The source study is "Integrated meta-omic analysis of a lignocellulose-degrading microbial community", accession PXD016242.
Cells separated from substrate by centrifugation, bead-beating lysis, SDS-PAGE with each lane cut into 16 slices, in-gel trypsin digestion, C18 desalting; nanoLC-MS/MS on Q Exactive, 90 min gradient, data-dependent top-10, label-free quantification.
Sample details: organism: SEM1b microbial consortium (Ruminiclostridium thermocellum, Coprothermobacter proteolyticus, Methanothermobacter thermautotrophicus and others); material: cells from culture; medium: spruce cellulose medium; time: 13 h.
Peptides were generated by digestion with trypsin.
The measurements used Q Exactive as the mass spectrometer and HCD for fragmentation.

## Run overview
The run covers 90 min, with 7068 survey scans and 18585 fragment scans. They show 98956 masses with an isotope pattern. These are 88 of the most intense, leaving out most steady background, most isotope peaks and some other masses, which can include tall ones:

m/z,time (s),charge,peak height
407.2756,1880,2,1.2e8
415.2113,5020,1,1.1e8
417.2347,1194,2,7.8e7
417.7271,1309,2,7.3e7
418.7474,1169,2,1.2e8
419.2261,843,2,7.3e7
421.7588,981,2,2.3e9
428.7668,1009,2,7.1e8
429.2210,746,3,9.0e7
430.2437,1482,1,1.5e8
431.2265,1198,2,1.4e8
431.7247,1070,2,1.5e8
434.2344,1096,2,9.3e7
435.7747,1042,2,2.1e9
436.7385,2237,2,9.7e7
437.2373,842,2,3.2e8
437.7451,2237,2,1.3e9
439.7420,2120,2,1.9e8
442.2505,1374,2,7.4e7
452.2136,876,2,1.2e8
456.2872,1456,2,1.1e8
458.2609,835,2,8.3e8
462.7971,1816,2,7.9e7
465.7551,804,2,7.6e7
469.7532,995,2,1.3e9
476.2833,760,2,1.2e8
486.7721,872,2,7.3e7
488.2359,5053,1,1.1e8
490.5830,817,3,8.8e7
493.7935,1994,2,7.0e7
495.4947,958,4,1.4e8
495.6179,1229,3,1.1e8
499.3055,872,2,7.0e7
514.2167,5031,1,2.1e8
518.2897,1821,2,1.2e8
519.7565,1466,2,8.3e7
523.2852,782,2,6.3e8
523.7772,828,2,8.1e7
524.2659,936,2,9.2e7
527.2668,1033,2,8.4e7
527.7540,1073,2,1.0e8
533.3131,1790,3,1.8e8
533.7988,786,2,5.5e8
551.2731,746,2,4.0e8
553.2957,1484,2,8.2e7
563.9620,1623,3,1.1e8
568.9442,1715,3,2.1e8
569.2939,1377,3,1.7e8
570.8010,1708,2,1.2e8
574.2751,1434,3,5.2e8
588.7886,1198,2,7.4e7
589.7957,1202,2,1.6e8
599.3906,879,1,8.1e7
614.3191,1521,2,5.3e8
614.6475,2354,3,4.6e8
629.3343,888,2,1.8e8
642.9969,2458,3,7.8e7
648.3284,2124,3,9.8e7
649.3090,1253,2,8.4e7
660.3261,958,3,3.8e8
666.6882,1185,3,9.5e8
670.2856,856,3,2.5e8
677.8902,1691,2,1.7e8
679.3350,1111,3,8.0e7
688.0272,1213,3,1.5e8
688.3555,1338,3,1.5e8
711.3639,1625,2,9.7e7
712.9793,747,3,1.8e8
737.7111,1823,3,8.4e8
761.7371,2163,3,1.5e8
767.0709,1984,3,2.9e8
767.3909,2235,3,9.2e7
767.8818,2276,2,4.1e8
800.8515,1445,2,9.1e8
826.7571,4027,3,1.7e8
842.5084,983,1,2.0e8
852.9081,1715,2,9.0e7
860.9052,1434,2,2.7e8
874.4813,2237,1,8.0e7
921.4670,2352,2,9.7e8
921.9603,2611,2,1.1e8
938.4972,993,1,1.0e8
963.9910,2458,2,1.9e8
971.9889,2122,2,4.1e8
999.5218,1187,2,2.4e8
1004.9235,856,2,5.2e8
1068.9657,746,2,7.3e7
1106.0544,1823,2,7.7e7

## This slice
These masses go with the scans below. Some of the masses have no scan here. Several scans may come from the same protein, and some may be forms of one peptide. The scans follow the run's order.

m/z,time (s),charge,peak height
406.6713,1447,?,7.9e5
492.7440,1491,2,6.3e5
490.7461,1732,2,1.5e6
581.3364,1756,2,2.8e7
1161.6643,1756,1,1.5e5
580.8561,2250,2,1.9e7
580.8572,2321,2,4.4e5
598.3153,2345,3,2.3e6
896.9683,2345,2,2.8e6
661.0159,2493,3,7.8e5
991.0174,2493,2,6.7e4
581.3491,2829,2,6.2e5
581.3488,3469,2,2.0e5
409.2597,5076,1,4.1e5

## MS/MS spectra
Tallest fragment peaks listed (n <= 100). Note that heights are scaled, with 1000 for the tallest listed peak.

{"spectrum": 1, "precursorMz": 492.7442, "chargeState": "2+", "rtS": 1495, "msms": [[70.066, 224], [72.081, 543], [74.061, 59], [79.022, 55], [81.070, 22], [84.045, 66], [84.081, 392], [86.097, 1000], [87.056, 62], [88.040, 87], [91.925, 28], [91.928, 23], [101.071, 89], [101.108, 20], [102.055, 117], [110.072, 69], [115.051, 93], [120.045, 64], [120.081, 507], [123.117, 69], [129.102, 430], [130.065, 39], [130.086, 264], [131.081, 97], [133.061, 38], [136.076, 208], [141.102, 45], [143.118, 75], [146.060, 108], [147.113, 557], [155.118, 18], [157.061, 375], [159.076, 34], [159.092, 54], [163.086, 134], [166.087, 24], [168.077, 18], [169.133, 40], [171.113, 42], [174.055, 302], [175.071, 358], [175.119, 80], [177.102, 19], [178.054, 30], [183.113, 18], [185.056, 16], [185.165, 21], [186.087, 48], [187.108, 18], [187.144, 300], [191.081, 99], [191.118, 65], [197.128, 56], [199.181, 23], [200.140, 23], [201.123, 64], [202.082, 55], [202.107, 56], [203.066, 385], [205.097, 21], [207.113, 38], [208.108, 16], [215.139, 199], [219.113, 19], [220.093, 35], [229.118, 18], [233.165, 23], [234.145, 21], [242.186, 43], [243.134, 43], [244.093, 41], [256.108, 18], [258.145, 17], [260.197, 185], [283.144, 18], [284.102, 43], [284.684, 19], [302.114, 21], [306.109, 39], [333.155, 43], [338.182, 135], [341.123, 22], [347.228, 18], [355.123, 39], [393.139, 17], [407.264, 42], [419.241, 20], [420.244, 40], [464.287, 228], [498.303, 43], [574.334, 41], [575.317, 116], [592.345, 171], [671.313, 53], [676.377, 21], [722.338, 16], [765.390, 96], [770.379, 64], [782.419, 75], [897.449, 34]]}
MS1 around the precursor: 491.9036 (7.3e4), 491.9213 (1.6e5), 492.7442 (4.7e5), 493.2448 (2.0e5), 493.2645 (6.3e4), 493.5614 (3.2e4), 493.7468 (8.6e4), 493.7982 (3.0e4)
Peptide call: SDW(+3.99)QGFLK
Chance of being right: 0.90
Source protein: Bacterioferritin (COPRO5265_1215, B5Y9S4, Coprothermobacter proteolyticus)
Explained peaks: y1 (147.11) | y2 (260.20) | y3 (407.26) | y4 (464.29) | y5 (592.35) | y6 (782.42) | y7 (897.45) | b2 (203.07) | b3 (393.14) | y1-18 (129.10) | y1-17 (130.09) | y2-18 (242.19) | y5-17 (575.32) | y6-17 (765.39) | b2-18 (185.06) | a2 (175.07) | QGF internal (333.16) | imm Q-17 (84.05) | imm K-17 (84.08) | imm L/I (86.10) | imm D (88.04) | imm Q (101.07) | imm K (101.11) | imm F (120.08) | imm W (159.09)

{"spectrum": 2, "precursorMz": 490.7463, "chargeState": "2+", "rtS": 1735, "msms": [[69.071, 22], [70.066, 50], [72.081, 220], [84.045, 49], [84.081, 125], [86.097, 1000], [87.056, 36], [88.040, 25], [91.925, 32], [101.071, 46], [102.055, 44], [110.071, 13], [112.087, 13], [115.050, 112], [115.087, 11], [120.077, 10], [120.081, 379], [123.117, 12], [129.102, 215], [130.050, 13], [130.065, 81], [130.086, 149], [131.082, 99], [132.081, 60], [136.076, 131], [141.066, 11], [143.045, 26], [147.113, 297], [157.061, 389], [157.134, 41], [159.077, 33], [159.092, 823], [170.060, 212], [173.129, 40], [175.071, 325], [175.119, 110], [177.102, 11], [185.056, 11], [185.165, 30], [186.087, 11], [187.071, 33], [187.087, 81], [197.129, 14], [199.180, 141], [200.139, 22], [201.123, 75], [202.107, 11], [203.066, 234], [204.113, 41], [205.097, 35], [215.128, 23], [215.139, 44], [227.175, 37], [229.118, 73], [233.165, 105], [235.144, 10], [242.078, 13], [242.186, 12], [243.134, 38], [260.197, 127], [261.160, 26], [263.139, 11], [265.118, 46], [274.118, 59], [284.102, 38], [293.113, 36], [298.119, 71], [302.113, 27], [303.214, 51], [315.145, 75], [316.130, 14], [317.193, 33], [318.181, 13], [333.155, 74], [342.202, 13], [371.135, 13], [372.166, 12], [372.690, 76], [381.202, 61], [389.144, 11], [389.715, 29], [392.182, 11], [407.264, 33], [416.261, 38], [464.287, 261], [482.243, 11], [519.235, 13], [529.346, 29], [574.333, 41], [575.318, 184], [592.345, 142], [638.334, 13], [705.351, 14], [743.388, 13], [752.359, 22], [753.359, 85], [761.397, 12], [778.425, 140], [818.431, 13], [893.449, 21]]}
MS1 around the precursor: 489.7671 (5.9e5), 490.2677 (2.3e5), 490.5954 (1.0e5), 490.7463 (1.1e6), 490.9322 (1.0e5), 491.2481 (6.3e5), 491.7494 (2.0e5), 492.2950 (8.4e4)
Against scan 1, this peptide measures about 4.00 Da lighter. The peaks in common include scan 1's b2, y1, y2, y3, y4 and y5. Moved by the same mass: that scan's b3 to 389.14, y6 to 778.43, y7 to 893.45.
Peptide call: SDWQGFLK
Chance of being right: 0.99
Source protein: Bacterioferritin (COPRO5265_1215, B5Y9S4, Coprothermobacter proteolyticus)
Explained peaks: y1 (147.11) | y2 (260.20) | y3 (407.26) | y4 (464.29) | y5 (592.35) | y6 (778.43) | y6^2 (389.72) | y7 (893.45) | b2 (203.07) | b3 (389.14) | y1-18 (129.10) | y1-17 (130.09) | y2-18 (242.19) | y5-17 (575.32) | y6-17 (761.40) | y6-17^2 (381.20) | b2-18 (185.06) | b3-18 (371.14) | a2 (175.07) | GF-28 internal (177.10) | QG internal (186.09) | GF internal (205.10) | FL-28 internal (233.17) | FL internal (261.16) | DW-28 internal (274.12) | DW internal (302.11) | WQ internal (315.15) | GFL internal (318.18) | QGF internal (333.16) | WQG internal (372.17) | WQGF internal (519.24) | imm Q-17 (84.05) | imm K-17 (84.08) | imm L/I (86.10) | imm D (88.04) | imm Q (101.07) | imm F (120.08) | imm W (159.09)

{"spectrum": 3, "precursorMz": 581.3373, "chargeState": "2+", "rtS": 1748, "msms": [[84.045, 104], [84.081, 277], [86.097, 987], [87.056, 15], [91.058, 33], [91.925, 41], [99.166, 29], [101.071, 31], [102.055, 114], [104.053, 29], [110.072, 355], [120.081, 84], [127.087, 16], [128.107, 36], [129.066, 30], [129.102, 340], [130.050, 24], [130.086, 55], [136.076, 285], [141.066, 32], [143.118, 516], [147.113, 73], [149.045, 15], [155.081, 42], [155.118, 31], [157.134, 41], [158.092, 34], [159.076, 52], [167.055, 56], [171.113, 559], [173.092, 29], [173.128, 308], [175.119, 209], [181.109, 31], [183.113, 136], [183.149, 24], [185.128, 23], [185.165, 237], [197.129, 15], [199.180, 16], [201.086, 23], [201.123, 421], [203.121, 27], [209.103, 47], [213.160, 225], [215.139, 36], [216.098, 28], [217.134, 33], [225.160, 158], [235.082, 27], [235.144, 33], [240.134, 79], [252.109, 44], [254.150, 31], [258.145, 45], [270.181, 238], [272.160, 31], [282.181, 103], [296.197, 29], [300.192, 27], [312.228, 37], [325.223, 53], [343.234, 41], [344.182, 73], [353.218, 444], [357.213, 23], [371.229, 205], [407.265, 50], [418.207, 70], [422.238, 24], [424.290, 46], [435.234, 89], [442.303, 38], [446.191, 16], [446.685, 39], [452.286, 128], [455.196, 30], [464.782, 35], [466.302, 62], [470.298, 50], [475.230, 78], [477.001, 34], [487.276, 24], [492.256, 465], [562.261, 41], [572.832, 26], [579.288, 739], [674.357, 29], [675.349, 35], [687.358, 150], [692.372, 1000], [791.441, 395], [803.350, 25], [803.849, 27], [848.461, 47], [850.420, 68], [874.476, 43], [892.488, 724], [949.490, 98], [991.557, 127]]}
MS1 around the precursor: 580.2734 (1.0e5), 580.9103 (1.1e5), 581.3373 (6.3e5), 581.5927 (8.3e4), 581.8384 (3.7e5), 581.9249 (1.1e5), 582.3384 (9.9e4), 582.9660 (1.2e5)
Peptide call: GLVTVLSGPYR
Chance of being right: 0.99
Source protein: Large ribosomal subunit protein uL10 (rplJ, B5Y932, Coprothermobacter proteolyticus)
Explained peaks: y1 (175.12) | y3 (435.23) | y4 (492.26) | y5 (579.29) | y6 (692.37) | y7 (791.44) | y8 (892.49) | y9 (991.56) | b2 (171.11) | b3 (270.18) | b4 (371.23) | b5 (470.30) | y1-17 (158.09) | y3-17 (418.21) | y4-17 (475.23) | y5-17 (562.26) | y6-18 (674.36) | y6-17 (675.35) | y8-18 (874.48) | y9-18^2 (487.28) | b4-18 (353.22) | b5-18 (452.29) | a2 (143.12) | a4 (343.23) | a5 (442.30) | GP-28 internal (127.09) | GP internal (155.08) | VT-28 internal (173.13) | VT-18 internal (183.11) | LV-28 internal (185.17) | VT internal (201.12) | LV internal (213.16) | LSG-18 internal (240.13) | LSG internal (258.15) | VTV-18 internal (282.18) | VTV internal (300.19) | VLSG internal (357.21) | imm L/I (86.10) | imm Y (136.08)

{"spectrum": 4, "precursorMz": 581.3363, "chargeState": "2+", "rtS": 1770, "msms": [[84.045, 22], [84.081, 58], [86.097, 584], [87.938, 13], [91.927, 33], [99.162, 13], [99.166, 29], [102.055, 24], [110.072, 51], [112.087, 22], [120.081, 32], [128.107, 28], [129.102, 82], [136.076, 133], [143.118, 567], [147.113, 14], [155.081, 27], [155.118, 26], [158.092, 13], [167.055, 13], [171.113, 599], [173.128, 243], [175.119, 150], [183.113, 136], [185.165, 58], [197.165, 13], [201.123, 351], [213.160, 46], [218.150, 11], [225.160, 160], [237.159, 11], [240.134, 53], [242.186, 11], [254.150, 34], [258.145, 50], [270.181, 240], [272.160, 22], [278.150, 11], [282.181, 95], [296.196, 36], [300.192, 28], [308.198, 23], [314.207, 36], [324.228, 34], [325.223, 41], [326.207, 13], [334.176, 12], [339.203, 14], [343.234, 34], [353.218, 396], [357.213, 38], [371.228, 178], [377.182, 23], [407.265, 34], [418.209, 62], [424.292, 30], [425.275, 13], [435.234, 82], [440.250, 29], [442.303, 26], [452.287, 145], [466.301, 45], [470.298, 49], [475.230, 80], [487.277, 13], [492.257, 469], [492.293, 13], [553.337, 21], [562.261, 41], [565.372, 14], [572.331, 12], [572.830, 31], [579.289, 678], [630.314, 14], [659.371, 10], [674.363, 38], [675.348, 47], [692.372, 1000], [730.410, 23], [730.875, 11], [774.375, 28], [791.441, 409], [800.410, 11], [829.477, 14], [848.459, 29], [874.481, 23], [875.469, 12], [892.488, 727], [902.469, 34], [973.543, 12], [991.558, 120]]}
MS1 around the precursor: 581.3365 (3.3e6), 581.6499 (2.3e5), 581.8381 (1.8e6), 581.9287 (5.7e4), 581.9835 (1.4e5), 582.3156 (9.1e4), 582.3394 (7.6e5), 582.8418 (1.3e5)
Same precursor as scan 3 and at about the same time. The peaks in common include scan 3's y1, y3, y4, y5, y6, y7, y8 and y9.
Peptide call: GLVTVLSGPYR
Chance of being right: 0.99
Source protein: Large ribosomal subunit protein uL10 (rplJ, B5Y932, Coprothermobacter proteolyticus)
Explained peaks: y1 (175.12) | y3 (435.23) | y4 (492.26) | y5 (579.29) | y6 (692.37) | y7 (791.44) | y8 (892.49) | y9 (991.56) | b2 (171.11) | b3 (270.18) | b4 (371.23) | b5 (470.30) | y1-17 (158.09) | y3-17 (418.21) | y4-17 (475.23) | y5-17 (562.26) | y6-18 (674.36) | y6-17 (675.35) | y8-18 (874.48) | y8-17 (875.47) | y9-18 (973.54) | y9-18^2 (487.28) | b4-18 (353.22) | b5-18 (452.29) | b6-18 (565.37) | a2 (143.12) | a3 (242.19) | a4 (343.23) | a5 (442.30) | prec-18^2 (572.33) | GP internal (155.08) | VT-28 internal (173.13) | VT-18 internal (183.11) | LV-28 internal (185.17) | VT internal (201.12) | LV internal (213.16) | LSG-18 internal (240.13) | LSG internal (258.15) | VTV-18 internal (282.18) | LVT-18 internal (296.20) | VTV internal (300.19) | LVT internal (314.21) | VLSG internal (357.21) | imm L/I (86.10) | imm R-17 (112.09) | imm Y (136.08)
Likely co-fragmented peptide: LGYVAEELIR (2+), giving b3 (334.18) | y5 (659.37) | y6 (730.41) | y7 (829.48)

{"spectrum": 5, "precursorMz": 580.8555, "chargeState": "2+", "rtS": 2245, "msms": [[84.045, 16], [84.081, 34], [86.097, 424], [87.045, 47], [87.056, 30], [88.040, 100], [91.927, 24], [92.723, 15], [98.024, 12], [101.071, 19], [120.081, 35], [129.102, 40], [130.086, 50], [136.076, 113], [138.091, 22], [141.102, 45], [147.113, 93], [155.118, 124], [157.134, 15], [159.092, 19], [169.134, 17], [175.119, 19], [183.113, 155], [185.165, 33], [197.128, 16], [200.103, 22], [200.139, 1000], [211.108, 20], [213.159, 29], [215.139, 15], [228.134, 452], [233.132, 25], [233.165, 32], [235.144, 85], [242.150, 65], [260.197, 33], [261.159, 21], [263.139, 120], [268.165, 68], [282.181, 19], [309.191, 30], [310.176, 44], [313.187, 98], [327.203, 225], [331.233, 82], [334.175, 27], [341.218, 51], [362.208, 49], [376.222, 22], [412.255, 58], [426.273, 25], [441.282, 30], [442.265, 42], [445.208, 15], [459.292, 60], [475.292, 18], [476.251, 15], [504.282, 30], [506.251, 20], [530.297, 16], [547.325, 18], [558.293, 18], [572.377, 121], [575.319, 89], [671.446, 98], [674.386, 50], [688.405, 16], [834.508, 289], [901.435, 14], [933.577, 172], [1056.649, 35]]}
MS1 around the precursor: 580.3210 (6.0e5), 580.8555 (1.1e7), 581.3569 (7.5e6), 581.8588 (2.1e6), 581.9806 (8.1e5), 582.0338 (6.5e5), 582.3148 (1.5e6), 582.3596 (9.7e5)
Peptide call: NLVYVLQAIK
Chance of being right: 0.99
Source protein: Large ribosomal subunit protein uL10 (rplJ, B5Y932, Coprothermobacter proteolyticus)
Explained peaks: y1 (147.11) | y2 (260.20) | y3 (331.23) | y4 (459.29) | y5 (572.38) | y6 (671.45) | y7 (834.51) | y8 (933.58) | b2 (228.13) | b3 (327.20) | y1-18 (129.10) | y1-17 (130.09) | y4-18 (441.28) | y4-17 (442.27) | b2-17 (211.11) | b3-18 (309.19) | b3-17 (310.18) | a1 (87.06) | a2 (200.14) | LV-28 internal (185.17) | QA internal (200.10) | LV internal (213.16) | VY-28 internal (235.14) | LQ internal (242.15) | VY internal (263.14) | LQA internal (313.19) | VLQ internal (341.22) | VYV internal (362.21) | LVY internal (376.22) | VLQA internal (412.26) | LQAI internal (426.27) | LVYV internal (475.29) | YVLQ internal (504.28) | imm Q-17 (84.05) | imm K-17 (84.08) | imm L/I (86.10) | imm Q (101.07) | imm Y (136.08)

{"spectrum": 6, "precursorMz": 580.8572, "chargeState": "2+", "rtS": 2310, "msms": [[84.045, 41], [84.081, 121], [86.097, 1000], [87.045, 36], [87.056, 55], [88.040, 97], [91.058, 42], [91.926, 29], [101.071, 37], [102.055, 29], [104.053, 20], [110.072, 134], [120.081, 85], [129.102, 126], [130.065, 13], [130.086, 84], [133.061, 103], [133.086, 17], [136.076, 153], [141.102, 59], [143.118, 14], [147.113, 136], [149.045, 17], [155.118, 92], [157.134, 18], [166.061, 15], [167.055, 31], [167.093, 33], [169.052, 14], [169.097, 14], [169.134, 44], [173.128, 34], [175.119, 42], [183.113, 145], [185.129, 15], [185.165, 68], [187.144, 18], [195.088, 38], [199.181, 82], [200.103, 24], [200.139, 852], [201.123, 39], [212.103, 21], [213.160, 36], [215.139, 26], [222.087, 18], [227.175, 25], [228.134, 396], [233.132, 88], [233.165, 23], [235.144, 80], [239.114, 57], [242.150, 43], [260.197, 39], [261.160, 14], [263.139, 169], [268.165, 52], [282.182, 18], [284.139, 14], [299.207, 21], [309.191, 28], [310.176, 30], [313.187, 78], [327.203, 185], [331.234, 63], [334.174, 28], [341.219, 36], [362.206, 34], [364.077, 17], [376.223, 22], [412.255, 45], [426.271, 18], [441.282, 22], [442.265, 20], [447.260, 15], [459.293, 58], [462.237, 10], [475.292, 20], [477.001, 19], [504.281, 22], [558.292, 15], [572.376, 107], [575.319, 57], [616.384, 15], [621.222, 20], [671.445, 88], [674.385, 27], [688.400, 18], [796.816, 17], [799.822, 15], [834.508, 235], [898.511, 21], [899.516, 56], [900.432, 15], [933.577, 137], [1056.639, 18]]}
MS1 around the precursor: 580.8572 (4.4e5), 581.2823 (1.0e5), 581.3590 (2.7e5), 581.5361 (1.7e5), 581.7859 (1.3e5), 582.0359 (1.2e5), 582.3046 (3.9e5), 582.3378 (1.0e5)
Same precursor as scan 5. The peaks in common include that scan's y1, y2, y3, y4, y5, y6, y7 and y8.
Peptide call: NLVYVLQAIK
Chance of being right: 0.99
Source protein: Large ribosomal subunit protein uL10 (rplJ, B5Y932, Coprothermobacter proteolyticus)
Explained peaks: y1 (147.11) | y2 (260.20) | y3 (331.23) | y4 (459.29) | y5 (572.38) | y6 (671.45) | y7 (834.51) | y8 (933.58) | b2 (228.13) | b3 (327.20) | y1-18 (129.10) | y1-17 (130.09) | y4-18 (441.28) | y4-17 (442.27) | b3-18 (309.19) | b3-17 (310.18) | a1 (87.06) | a2 (200.14) | a3 (299.21) | AI-28 internal (157.13) | AI internal (185.13) | LV-28 internal (185.17) | QA internal (200.10) | LV internal (213.16) | VY-28 internal (235.14) | LQ internal (242.15) | VY internal (263.14) | LQA internal (313.19) | VLQ internal (341.22) | VYV internal (362.21) | LVY internal (376.22) | VLQA internal (412.26) | LQAI internal (426.27) | LVYV internal (475.29) | YVLQ internal (504.28) | imm Q-17 (84.05) | imm K-17 (84.08) | imm L/I (86.10) | imm Q (101.07) | imm Y (136.08)

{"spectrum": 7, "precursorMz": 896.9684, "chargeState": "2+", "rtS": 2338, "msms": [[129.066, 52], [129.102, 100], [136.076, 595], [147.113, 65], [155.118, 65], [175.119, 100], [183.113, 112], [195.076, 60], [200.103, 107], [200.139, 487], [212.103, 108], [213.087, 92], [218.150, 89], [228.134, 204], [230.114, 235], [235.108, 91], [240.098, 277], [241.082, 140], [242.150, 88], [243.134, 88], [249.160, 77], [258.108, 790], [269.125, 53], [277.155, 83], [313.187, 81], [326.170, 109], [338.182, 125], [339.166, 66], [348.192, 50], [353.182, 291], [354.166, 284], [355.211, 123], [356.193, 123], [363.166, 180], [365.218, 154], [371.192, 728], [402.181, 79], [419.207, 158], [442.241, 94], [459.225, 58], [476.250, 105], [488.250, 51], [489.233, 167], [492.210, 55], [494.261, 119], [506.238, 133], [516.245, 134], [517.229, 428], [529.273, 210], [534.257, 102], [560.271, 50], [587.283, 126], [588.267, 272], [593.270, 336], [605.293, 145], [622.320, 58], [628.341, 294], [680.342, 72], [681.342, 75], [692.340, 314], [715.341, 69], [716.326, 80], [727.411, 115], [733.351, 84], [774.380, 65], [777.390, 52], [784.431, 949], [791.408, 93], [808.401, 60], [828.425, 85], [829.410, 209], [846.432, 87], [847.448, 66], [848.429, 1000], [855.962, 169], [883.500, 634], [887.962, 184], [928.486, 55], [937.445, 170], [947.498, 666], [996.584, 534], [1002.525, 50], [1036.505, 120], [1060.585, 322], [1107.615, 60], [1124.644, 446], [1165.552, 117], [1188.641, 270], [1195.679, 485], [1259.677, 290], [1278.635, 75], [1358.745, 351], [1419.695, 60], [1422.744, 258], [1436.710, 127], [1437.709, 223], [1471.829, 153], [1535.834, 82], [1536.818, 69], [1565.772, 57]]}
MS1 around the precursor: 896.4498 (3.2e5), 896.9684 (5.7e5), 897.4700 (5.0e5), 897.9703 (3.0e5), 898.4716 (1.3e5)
Peptide call: QELYAQLVGVVSSPM(+15.99)R
Chance of being right: 0.99
Source protein: Large ribosomal subunit protein uL10 (rplJ, B5Y932, Coprothermobacter proteolyticus)
Explained peaks: y1 (175.12) | y3 (419.21) | y4 (506.24) | y5 (593.27) | y6 (692.34) | y7 (791.41) | y8 (848.43) | y9 (947.50) | y10 (1060.59) | y11 (1188.64) | y12 (1259.68) | y13 (1422.74) | y14 (1535.83) | b2 (258.11) | b3 (371.19) | b4 (534.26) | b5 (605.29) | b6 (733.35) | b7 (846.43) | b9 (1002.53) | y3-64 (355.21) | y3-17 (402.18) | y4-64 (442.24) | y5-64 (529.27) | y6-64 (628.34) | y7-64 (727.41) | y7-17 (774.38) | y8-64 (784.43) | y9-64 (883.50) | y10-64 (996.58) | y11-64 (1124.64) | y12-64 (1195.68) | y13-64 (1358.75) | y14-64 (1471.83) | b2-18 (240.10) | b2-17 (241.08) | b3-18 (353.18) | b3-17 (354.17) | b4-18 (516.25) | b4-17 (517.23) | b5-18 (587.28) | b5-17 (588.27) | b6-18 (715.34) | b6-17 (716.33) | b7-18 (828.43) | b7-17 (829.41) | b8-17 (928.49) | a2 (230.11) | prec-18^2 (887.96) | AQ internal (200.10) | YA internal (235.11) | QL internal (242.15) | EL internal (243.13) | LY-28 internal (249.16) | LY internal (277.16) | AQL internal (313.19) | LYA internal (348.19) | YAQ internal (363.17) | LYAQ internal (476.25) | imm Y (136.08)

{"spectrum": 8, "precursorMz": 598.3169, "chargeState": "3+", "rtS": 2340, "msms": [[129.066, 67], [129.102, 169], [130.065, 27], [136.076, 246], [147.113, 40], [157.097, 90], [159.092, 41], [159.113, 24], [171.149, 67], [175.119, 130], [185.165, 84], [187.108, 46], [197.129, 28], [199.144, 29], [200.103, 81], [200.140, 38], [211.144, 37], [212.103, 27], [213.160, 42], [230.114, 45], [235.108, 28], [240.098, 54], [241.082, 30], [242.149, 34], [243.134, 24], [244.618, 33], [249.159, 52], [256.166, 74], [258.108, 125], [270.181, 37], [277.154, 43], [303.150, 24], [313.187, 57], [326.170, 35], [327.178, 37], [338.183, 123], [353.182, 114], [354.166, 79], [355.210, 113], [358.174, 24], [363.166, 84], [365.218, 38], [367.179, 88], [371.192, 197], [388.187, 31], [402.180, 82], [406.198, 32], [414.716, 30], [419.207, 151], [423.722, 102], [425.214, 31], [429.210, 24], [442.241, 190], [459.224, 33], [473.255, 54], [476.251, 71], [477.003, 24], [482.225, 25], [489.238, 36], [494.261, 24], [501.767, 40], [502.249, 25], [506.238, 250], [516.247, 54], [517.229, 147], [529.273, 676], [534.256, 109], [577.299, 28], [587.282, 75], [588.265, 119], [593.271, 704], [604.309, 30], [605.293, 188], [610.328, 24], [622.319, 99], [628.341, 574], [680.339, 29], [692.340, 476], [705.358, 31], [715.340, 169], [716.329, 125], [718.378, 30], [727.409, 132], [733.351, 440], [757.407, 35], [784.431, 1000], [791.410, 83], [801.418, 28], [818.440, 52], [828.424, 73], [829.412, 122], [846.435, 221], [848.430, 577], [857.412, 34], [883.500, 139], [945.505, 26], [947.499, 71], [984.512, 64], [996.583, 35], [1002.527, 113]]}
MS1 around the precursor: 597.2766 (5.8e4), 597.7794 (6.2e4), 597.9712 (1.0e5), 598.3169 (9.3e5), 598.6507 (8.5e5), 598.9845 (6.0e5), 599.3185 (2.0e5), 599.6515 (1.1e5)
The same neutral mass as scan 7, at another charge and at about the same time. The peaks in common include scan 7's y1, y3, y4, y5, y6, y7, y8 and y9.
Peptide call: QELYAQLVGVVSSPM(+15.99)R
Chance of being right: 0.99
Source protein: Large ribosomal subunit protein uL10 (rplJ, B5Y932, Coprothermobacter proteolyticus)
Explained peaks: y1 (175.12) | y3 (419.21) | y4 (506.24) | y5 (593.27) | y6 (692.34) | y7 (791.41) | y8 (848.43) | y9 (947.50) | b2 (258.11) | b3 (371.19) | b4 (534.26) | b5 (605.29) | b6 (733.35) | b7 (846.44) | b8 (945.51) | b9 (1002.53) | y3-64 (355.21) | y3-17 (402.18) | y4-64 (442.24) | y4-18^2 (244.62) | y5-64 (529.27) | y6-64 (628.34) | y7-64 (727.41) | y8-64 (784.43) | y9-64 (883.50) | y10-64 (996.58) | b2-18 (240.10) | b2-17 (241.08) | b3-18 (353.18) | b3-17 (354.17) | b4-18 (516.25) | b4-17 (517.23) | b5-18 (587.28) | b5-17 (588.27) | b6-18 (715.34) | b6-17 (716.33) | b7-18 (828.42) | b7-17 (829.41) | b9-18 (984.51) | a2 (230.11) | a5 (577.30) | a6 (705.36) | a7 (818.44) | VG-28 internal (129.10) | VG internal (157.10) | VS-28 internal (159.11) | VV-28 internal (171.15) | LV-28 internal (185.17) | VS internal (187.11) | VV internal (199.14) | AQ internal (200.10) | LV internal (213.16) | YA internal (235.11) | QL internal (242.15) | EL internal (243.13) | LY-28 internal (249.16) | VGV internal (256.17) | LVG internal (270.18) | LY internal (277.15) | AQL internal (313.19) | YAQ internal (363.17) | ELY-18 internal (388.19) | ELY internal (406.20) | LYAQ internal (476.25) | imm Y (136.08)

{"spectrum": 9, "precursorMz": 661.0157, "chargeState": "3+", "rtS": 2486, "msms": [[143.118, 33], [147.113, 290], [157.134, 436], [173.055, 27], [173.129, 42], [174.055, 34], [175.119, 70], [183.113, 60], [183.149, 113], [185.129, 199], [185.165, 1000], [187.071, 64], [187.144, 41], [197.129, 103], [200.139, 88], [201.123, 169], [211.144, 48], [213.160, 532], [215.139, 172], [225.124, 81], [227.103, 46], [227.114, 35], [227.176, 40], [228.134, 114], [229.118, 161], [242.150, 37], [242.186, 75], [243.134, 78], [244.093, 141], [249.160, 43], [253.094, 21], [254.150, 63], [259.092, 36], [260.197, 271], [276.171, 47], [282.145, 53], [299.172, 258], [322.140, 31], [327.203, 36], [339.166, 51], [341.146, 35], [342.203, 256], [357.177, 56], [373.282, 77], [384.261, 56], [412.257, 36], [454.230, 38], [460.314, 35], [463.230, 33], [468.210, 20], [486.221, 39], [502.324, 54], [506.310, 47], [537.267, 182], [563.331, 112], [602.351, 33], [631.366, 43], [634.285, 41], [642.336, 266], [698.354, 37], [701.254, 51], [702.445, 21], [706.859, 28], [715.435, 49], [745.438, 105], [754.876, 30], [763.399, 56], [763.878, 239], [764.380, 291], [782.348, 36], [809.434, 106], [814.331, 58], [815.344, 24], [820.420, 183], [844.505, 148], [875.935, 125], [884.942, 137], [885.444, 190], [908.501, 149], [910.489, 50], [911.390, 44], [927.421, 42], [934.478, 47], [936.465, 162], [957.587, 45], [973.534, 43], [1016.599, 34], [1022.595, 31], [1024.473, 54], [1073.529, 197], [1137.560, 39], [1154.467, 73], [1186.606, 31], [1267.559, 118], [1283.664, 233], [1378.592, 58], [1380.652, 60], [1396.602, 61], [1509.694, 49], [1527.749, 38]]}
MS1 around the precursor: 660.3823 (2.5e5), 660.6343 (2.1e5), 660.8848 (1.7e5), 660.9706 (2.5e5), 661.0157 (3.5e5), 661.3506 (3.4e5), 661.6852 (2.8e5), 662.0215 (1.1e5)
Peptide call: IVELGGEPIHDW(+3.99)EEILK
Chance of being right: 0.90
Source protein: Bacterioferritin (COPRO5265_1215, B5Y9S4, Coprothermobacter proteolyticus)
Explained peaks: y1 (147.11) | y2 (260.20) | y3 (373.28) | y3^2 (187.14) | y4 (502.32) | y5 (631.37) | y7 (936.47) | y8 (1073.53) | y8^2 (537.27) | y9 (1186.61) | y10 (1283.66) | y10^2 (642.34) | y11^2 (706.86) | y13^2 (763.88) | y14^2 (820.42) | y15^2 (884.94) | y16^2 (934.48) | b2 (213.16) | b3 (342.20) | b9 (908.50) | y2-18 (242.19) | y13-18^2 (754.88) | y15-18^2 (875.94) | a2 (185.17) | PI-28 internal (183.15) | GE internal (187.07) | VE-28 internal (201.12) | PI internal (211.14) | EL-28 internal (215.14) | EL-18 internal (225.12) | EP internal (227.10) | IL internal (227.18) | LGG internal (228.13) | VE internal (229.12) | EL internal (243.13) | GGE internal (244.09) | HD internal (253.09) | EE internal (259.09) | GGEP internal (341.15) | ELGG internal (357.18) | PIHD internal (463.23) | PIHDW(+3.99)E internal (782.35) | y13^2 13C (764.38) | y15^2 13C (885.44)

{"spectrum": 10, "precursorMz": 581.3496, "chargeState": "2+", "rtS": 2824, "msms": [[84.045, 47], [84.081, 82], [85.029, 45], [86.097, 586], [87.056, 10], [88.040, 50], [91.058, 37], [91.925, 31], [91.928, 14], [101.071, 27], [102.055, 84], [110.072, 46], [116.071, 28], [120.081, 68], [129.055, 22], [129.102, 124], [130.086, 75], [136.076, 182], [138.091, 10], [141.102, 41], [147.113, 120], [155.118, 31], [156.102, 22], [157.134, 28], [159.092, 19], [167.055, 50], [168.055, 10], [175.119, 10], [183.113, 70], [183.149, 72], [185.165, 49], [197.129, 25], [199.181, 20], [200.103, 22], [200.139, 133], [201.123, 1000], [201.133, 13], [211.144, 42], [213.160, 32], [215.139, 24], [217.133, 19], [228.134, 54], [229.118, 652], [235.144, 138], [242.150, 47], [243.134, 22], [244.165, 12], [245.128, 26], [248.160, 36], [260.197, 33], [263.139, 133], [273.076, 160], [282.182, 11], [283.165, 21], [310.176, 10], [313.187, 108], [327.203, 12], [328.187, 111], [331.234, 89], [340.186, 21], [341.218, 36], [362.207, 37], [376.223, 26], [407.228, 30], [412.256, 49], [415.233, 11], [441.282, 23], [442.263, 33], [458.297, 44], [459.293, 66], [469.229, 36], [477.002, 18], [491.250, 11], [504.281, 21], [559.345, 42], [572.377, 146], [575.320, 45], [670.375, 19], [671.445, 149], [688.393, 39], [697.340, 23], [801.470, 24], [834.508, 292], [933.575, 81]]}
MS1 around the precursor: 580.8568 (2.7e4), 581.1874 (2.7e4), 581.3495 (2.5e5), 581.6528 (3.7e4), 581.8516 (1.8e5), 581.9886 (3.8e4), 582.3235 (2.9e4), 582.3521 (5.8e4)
Against scan 6, this peptide measures about 0.98 Da heavier. Shared peaks include scan 6's y1, y2, y3, y4, y5, y6, y7 and y8. Shifted by that mass: scan 6's b2 to 229.12, b3 to 328.19.
Peptide call: N(+0.98)LVYVLQAIK
Chance of being right: 0.98
Source protein: Large ribosomal subunit protein uL10 (rplJ, B5Y932, Coprothermobacter proteolyticus)
Explained peaks: y1 (147.11) | y2 (260.20) | y3 (331.23) | y4 (459.29) | y5 (572.38) | y6 (671.45) | y7 (834.51) | y8 (933.58) | b2 (229.12) | b3 (328.19) | b4 (491.25) | y1-18 (129.10) | y1-17 (130.09) | y4-18 (441.28) | y4-17 (442.26) | b3-18 (310.18) | a1 (88.04) | a2 (201.12) | LV-28 internal (185.17) | QA internal (200.10) | LV internal (213.16) | VY-28 internal (235.14) | LQ internal (242.15) | VY internal (263.14) | LQA internal (313.19) | VLQ internal (341.22) | VYV internal (362.21) | LVY internal (376.22) | VLQA internal (412.26) | YVLQ internal (504.28) | imm Q-17 (84.05) | imm K-17 (84.08) | imm L/I (86.10) | imm Q (101.07) | imm Y (136.08)

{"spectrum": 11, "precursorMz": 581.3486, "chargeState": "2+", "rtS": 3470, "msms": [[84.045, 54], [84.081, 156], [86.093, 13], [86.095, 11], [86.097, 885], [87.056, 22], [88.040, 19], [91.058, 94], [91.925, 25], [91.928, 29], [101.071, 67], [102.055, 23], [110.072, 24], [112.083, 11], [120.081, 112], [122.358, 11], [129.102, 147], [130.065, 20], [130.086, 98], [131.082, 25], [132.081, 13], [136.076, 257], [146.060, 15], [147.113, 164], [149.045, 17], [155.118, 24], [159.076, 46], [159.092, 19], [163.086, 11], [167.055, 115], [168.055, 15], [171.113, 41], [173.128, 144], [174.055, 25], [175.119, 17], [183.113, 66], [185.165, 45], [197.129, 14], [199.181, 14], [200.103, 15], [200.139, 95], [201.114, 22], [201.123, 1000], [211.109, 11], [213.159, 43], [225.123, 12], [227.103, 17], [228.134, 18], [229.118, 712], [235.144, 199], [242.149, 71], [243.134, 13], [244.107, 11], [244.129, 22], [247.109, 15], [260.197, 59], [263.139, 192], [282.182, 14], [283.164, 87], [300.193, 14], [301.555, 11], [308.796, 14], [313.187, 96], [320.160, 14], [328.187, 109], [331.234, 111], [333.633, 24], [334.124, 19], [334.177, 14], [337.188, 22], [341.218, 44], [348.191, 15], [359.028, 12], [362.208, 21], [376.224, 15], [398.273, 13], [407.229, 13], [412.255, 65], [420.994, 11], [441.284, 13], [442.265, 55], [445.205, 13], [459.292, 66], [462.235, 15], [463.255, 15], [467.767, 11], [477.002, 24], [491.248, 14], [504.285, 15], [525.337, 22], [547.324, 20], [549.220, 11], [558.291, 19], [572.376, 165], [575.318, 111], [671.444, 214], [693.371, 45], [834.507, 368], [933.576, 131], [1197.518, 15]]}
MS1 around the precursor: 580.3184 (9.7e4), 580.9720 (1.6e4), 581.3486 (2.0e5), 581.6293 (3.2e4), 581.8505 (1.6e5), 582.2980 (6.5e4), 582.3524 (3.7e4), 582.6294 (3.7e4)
The same precursor as scan 10, but 11 min later. The peaks in common include that scan's y1, y2, y3, y4, y5, y6, y7 and y8.
Peptide call: N(+0.98)LVYVLQAIK
Chance of being right: 0.98
Source protein: Large ribosomal subunit protein uL10 (rplJ, B5Y932, Coprothermobacter proteolyticus)
Explained peaks: y1 (147.11) | y2 (260.20) | y3 (331.23) | y4 (459.29) | y5 (572.38) | y6 (671.44) | y7 (834.51) | y8 (933.58) | b2 (229.12) | b3 (328.19) | b4 (491.25) | y1-18 (129.10) | y1-17 (130.09) | y4-18 (441.28) | y4-17 (442.27) | b2-18 (211.11) | a1 (88.04) | a2 (201.12) | a3 (300.19) | a4 (463.26) | LV-28 internal (185.17) | QA internal (200.10) | LV internal (213.16) | VY-28 internal (235.14) | LQ internal (242.15) | VY internal (263.14) | LQA internal (313.19) | VLQ internal (341.22) | VYV internal (362.21) | LVY internal (376.22) | VLQA internal (412.26) | YVLQ internal (504.29) | imm Q-17 (84.05) | imm K-17 (84.08) | imm L/I (86.10) | imm Q (101.07) | imm Y (136.08)

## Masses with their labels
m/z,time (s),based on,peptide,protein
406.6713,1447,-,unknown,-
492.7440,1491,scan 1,SDW(+3.99)QGFLK,Bacterioferritin (B5Y9S4)
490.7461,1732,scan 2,SDWQGFLK,Bacterioferritin (B5Y9S4)
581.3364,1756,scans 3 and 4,GLVTVLSGPYR,rplJ
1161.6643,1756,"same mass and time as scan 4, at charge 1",GLVTVLSGPYR,rplJ
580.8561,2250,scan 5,NLVYVLQAIK,rplJ
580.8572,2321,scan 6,NLVYVLQAIK,rplJ
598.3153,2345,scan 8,QELYAQLVGVVSSPM(+15.99)R,rplJ
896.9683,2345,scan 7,QELYAQLVGVVSSPM(+15.99)R,rplJ
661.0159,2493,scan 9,IVELGGEPIHDW(+3.99)EEILK,Bacterioferritin (B5Y9S4)
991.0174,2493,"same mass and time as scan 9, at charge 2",IVELGGEPIHDW(+3.99)EEILK,Bacterioferritin (B5Y9S4)
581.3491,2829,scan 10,N(+0.98)LVYVLQAIK,rplJ
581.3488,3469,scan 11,N(+0.98)LVYVLQAIK,rplJ
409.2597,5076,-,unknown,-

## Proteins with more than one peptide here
- Scans 1, 2 and 9: 2 peptides of Bacterioferritin (COPRO5265_1215, B5Y9S4, Coprothermobacter proteolyticus). These scans cover residues 71-87 and 101-108 of its 161 residues.
- Scans 3, 4, 5, 6, 7, 8, 10 and 11: 3 peptides of Large ribosomal subunit protein uL10 (rplJ, B5Y932, Coprothermobacter proteolyticus). These scans cover residues 133-169 of its 176 residues.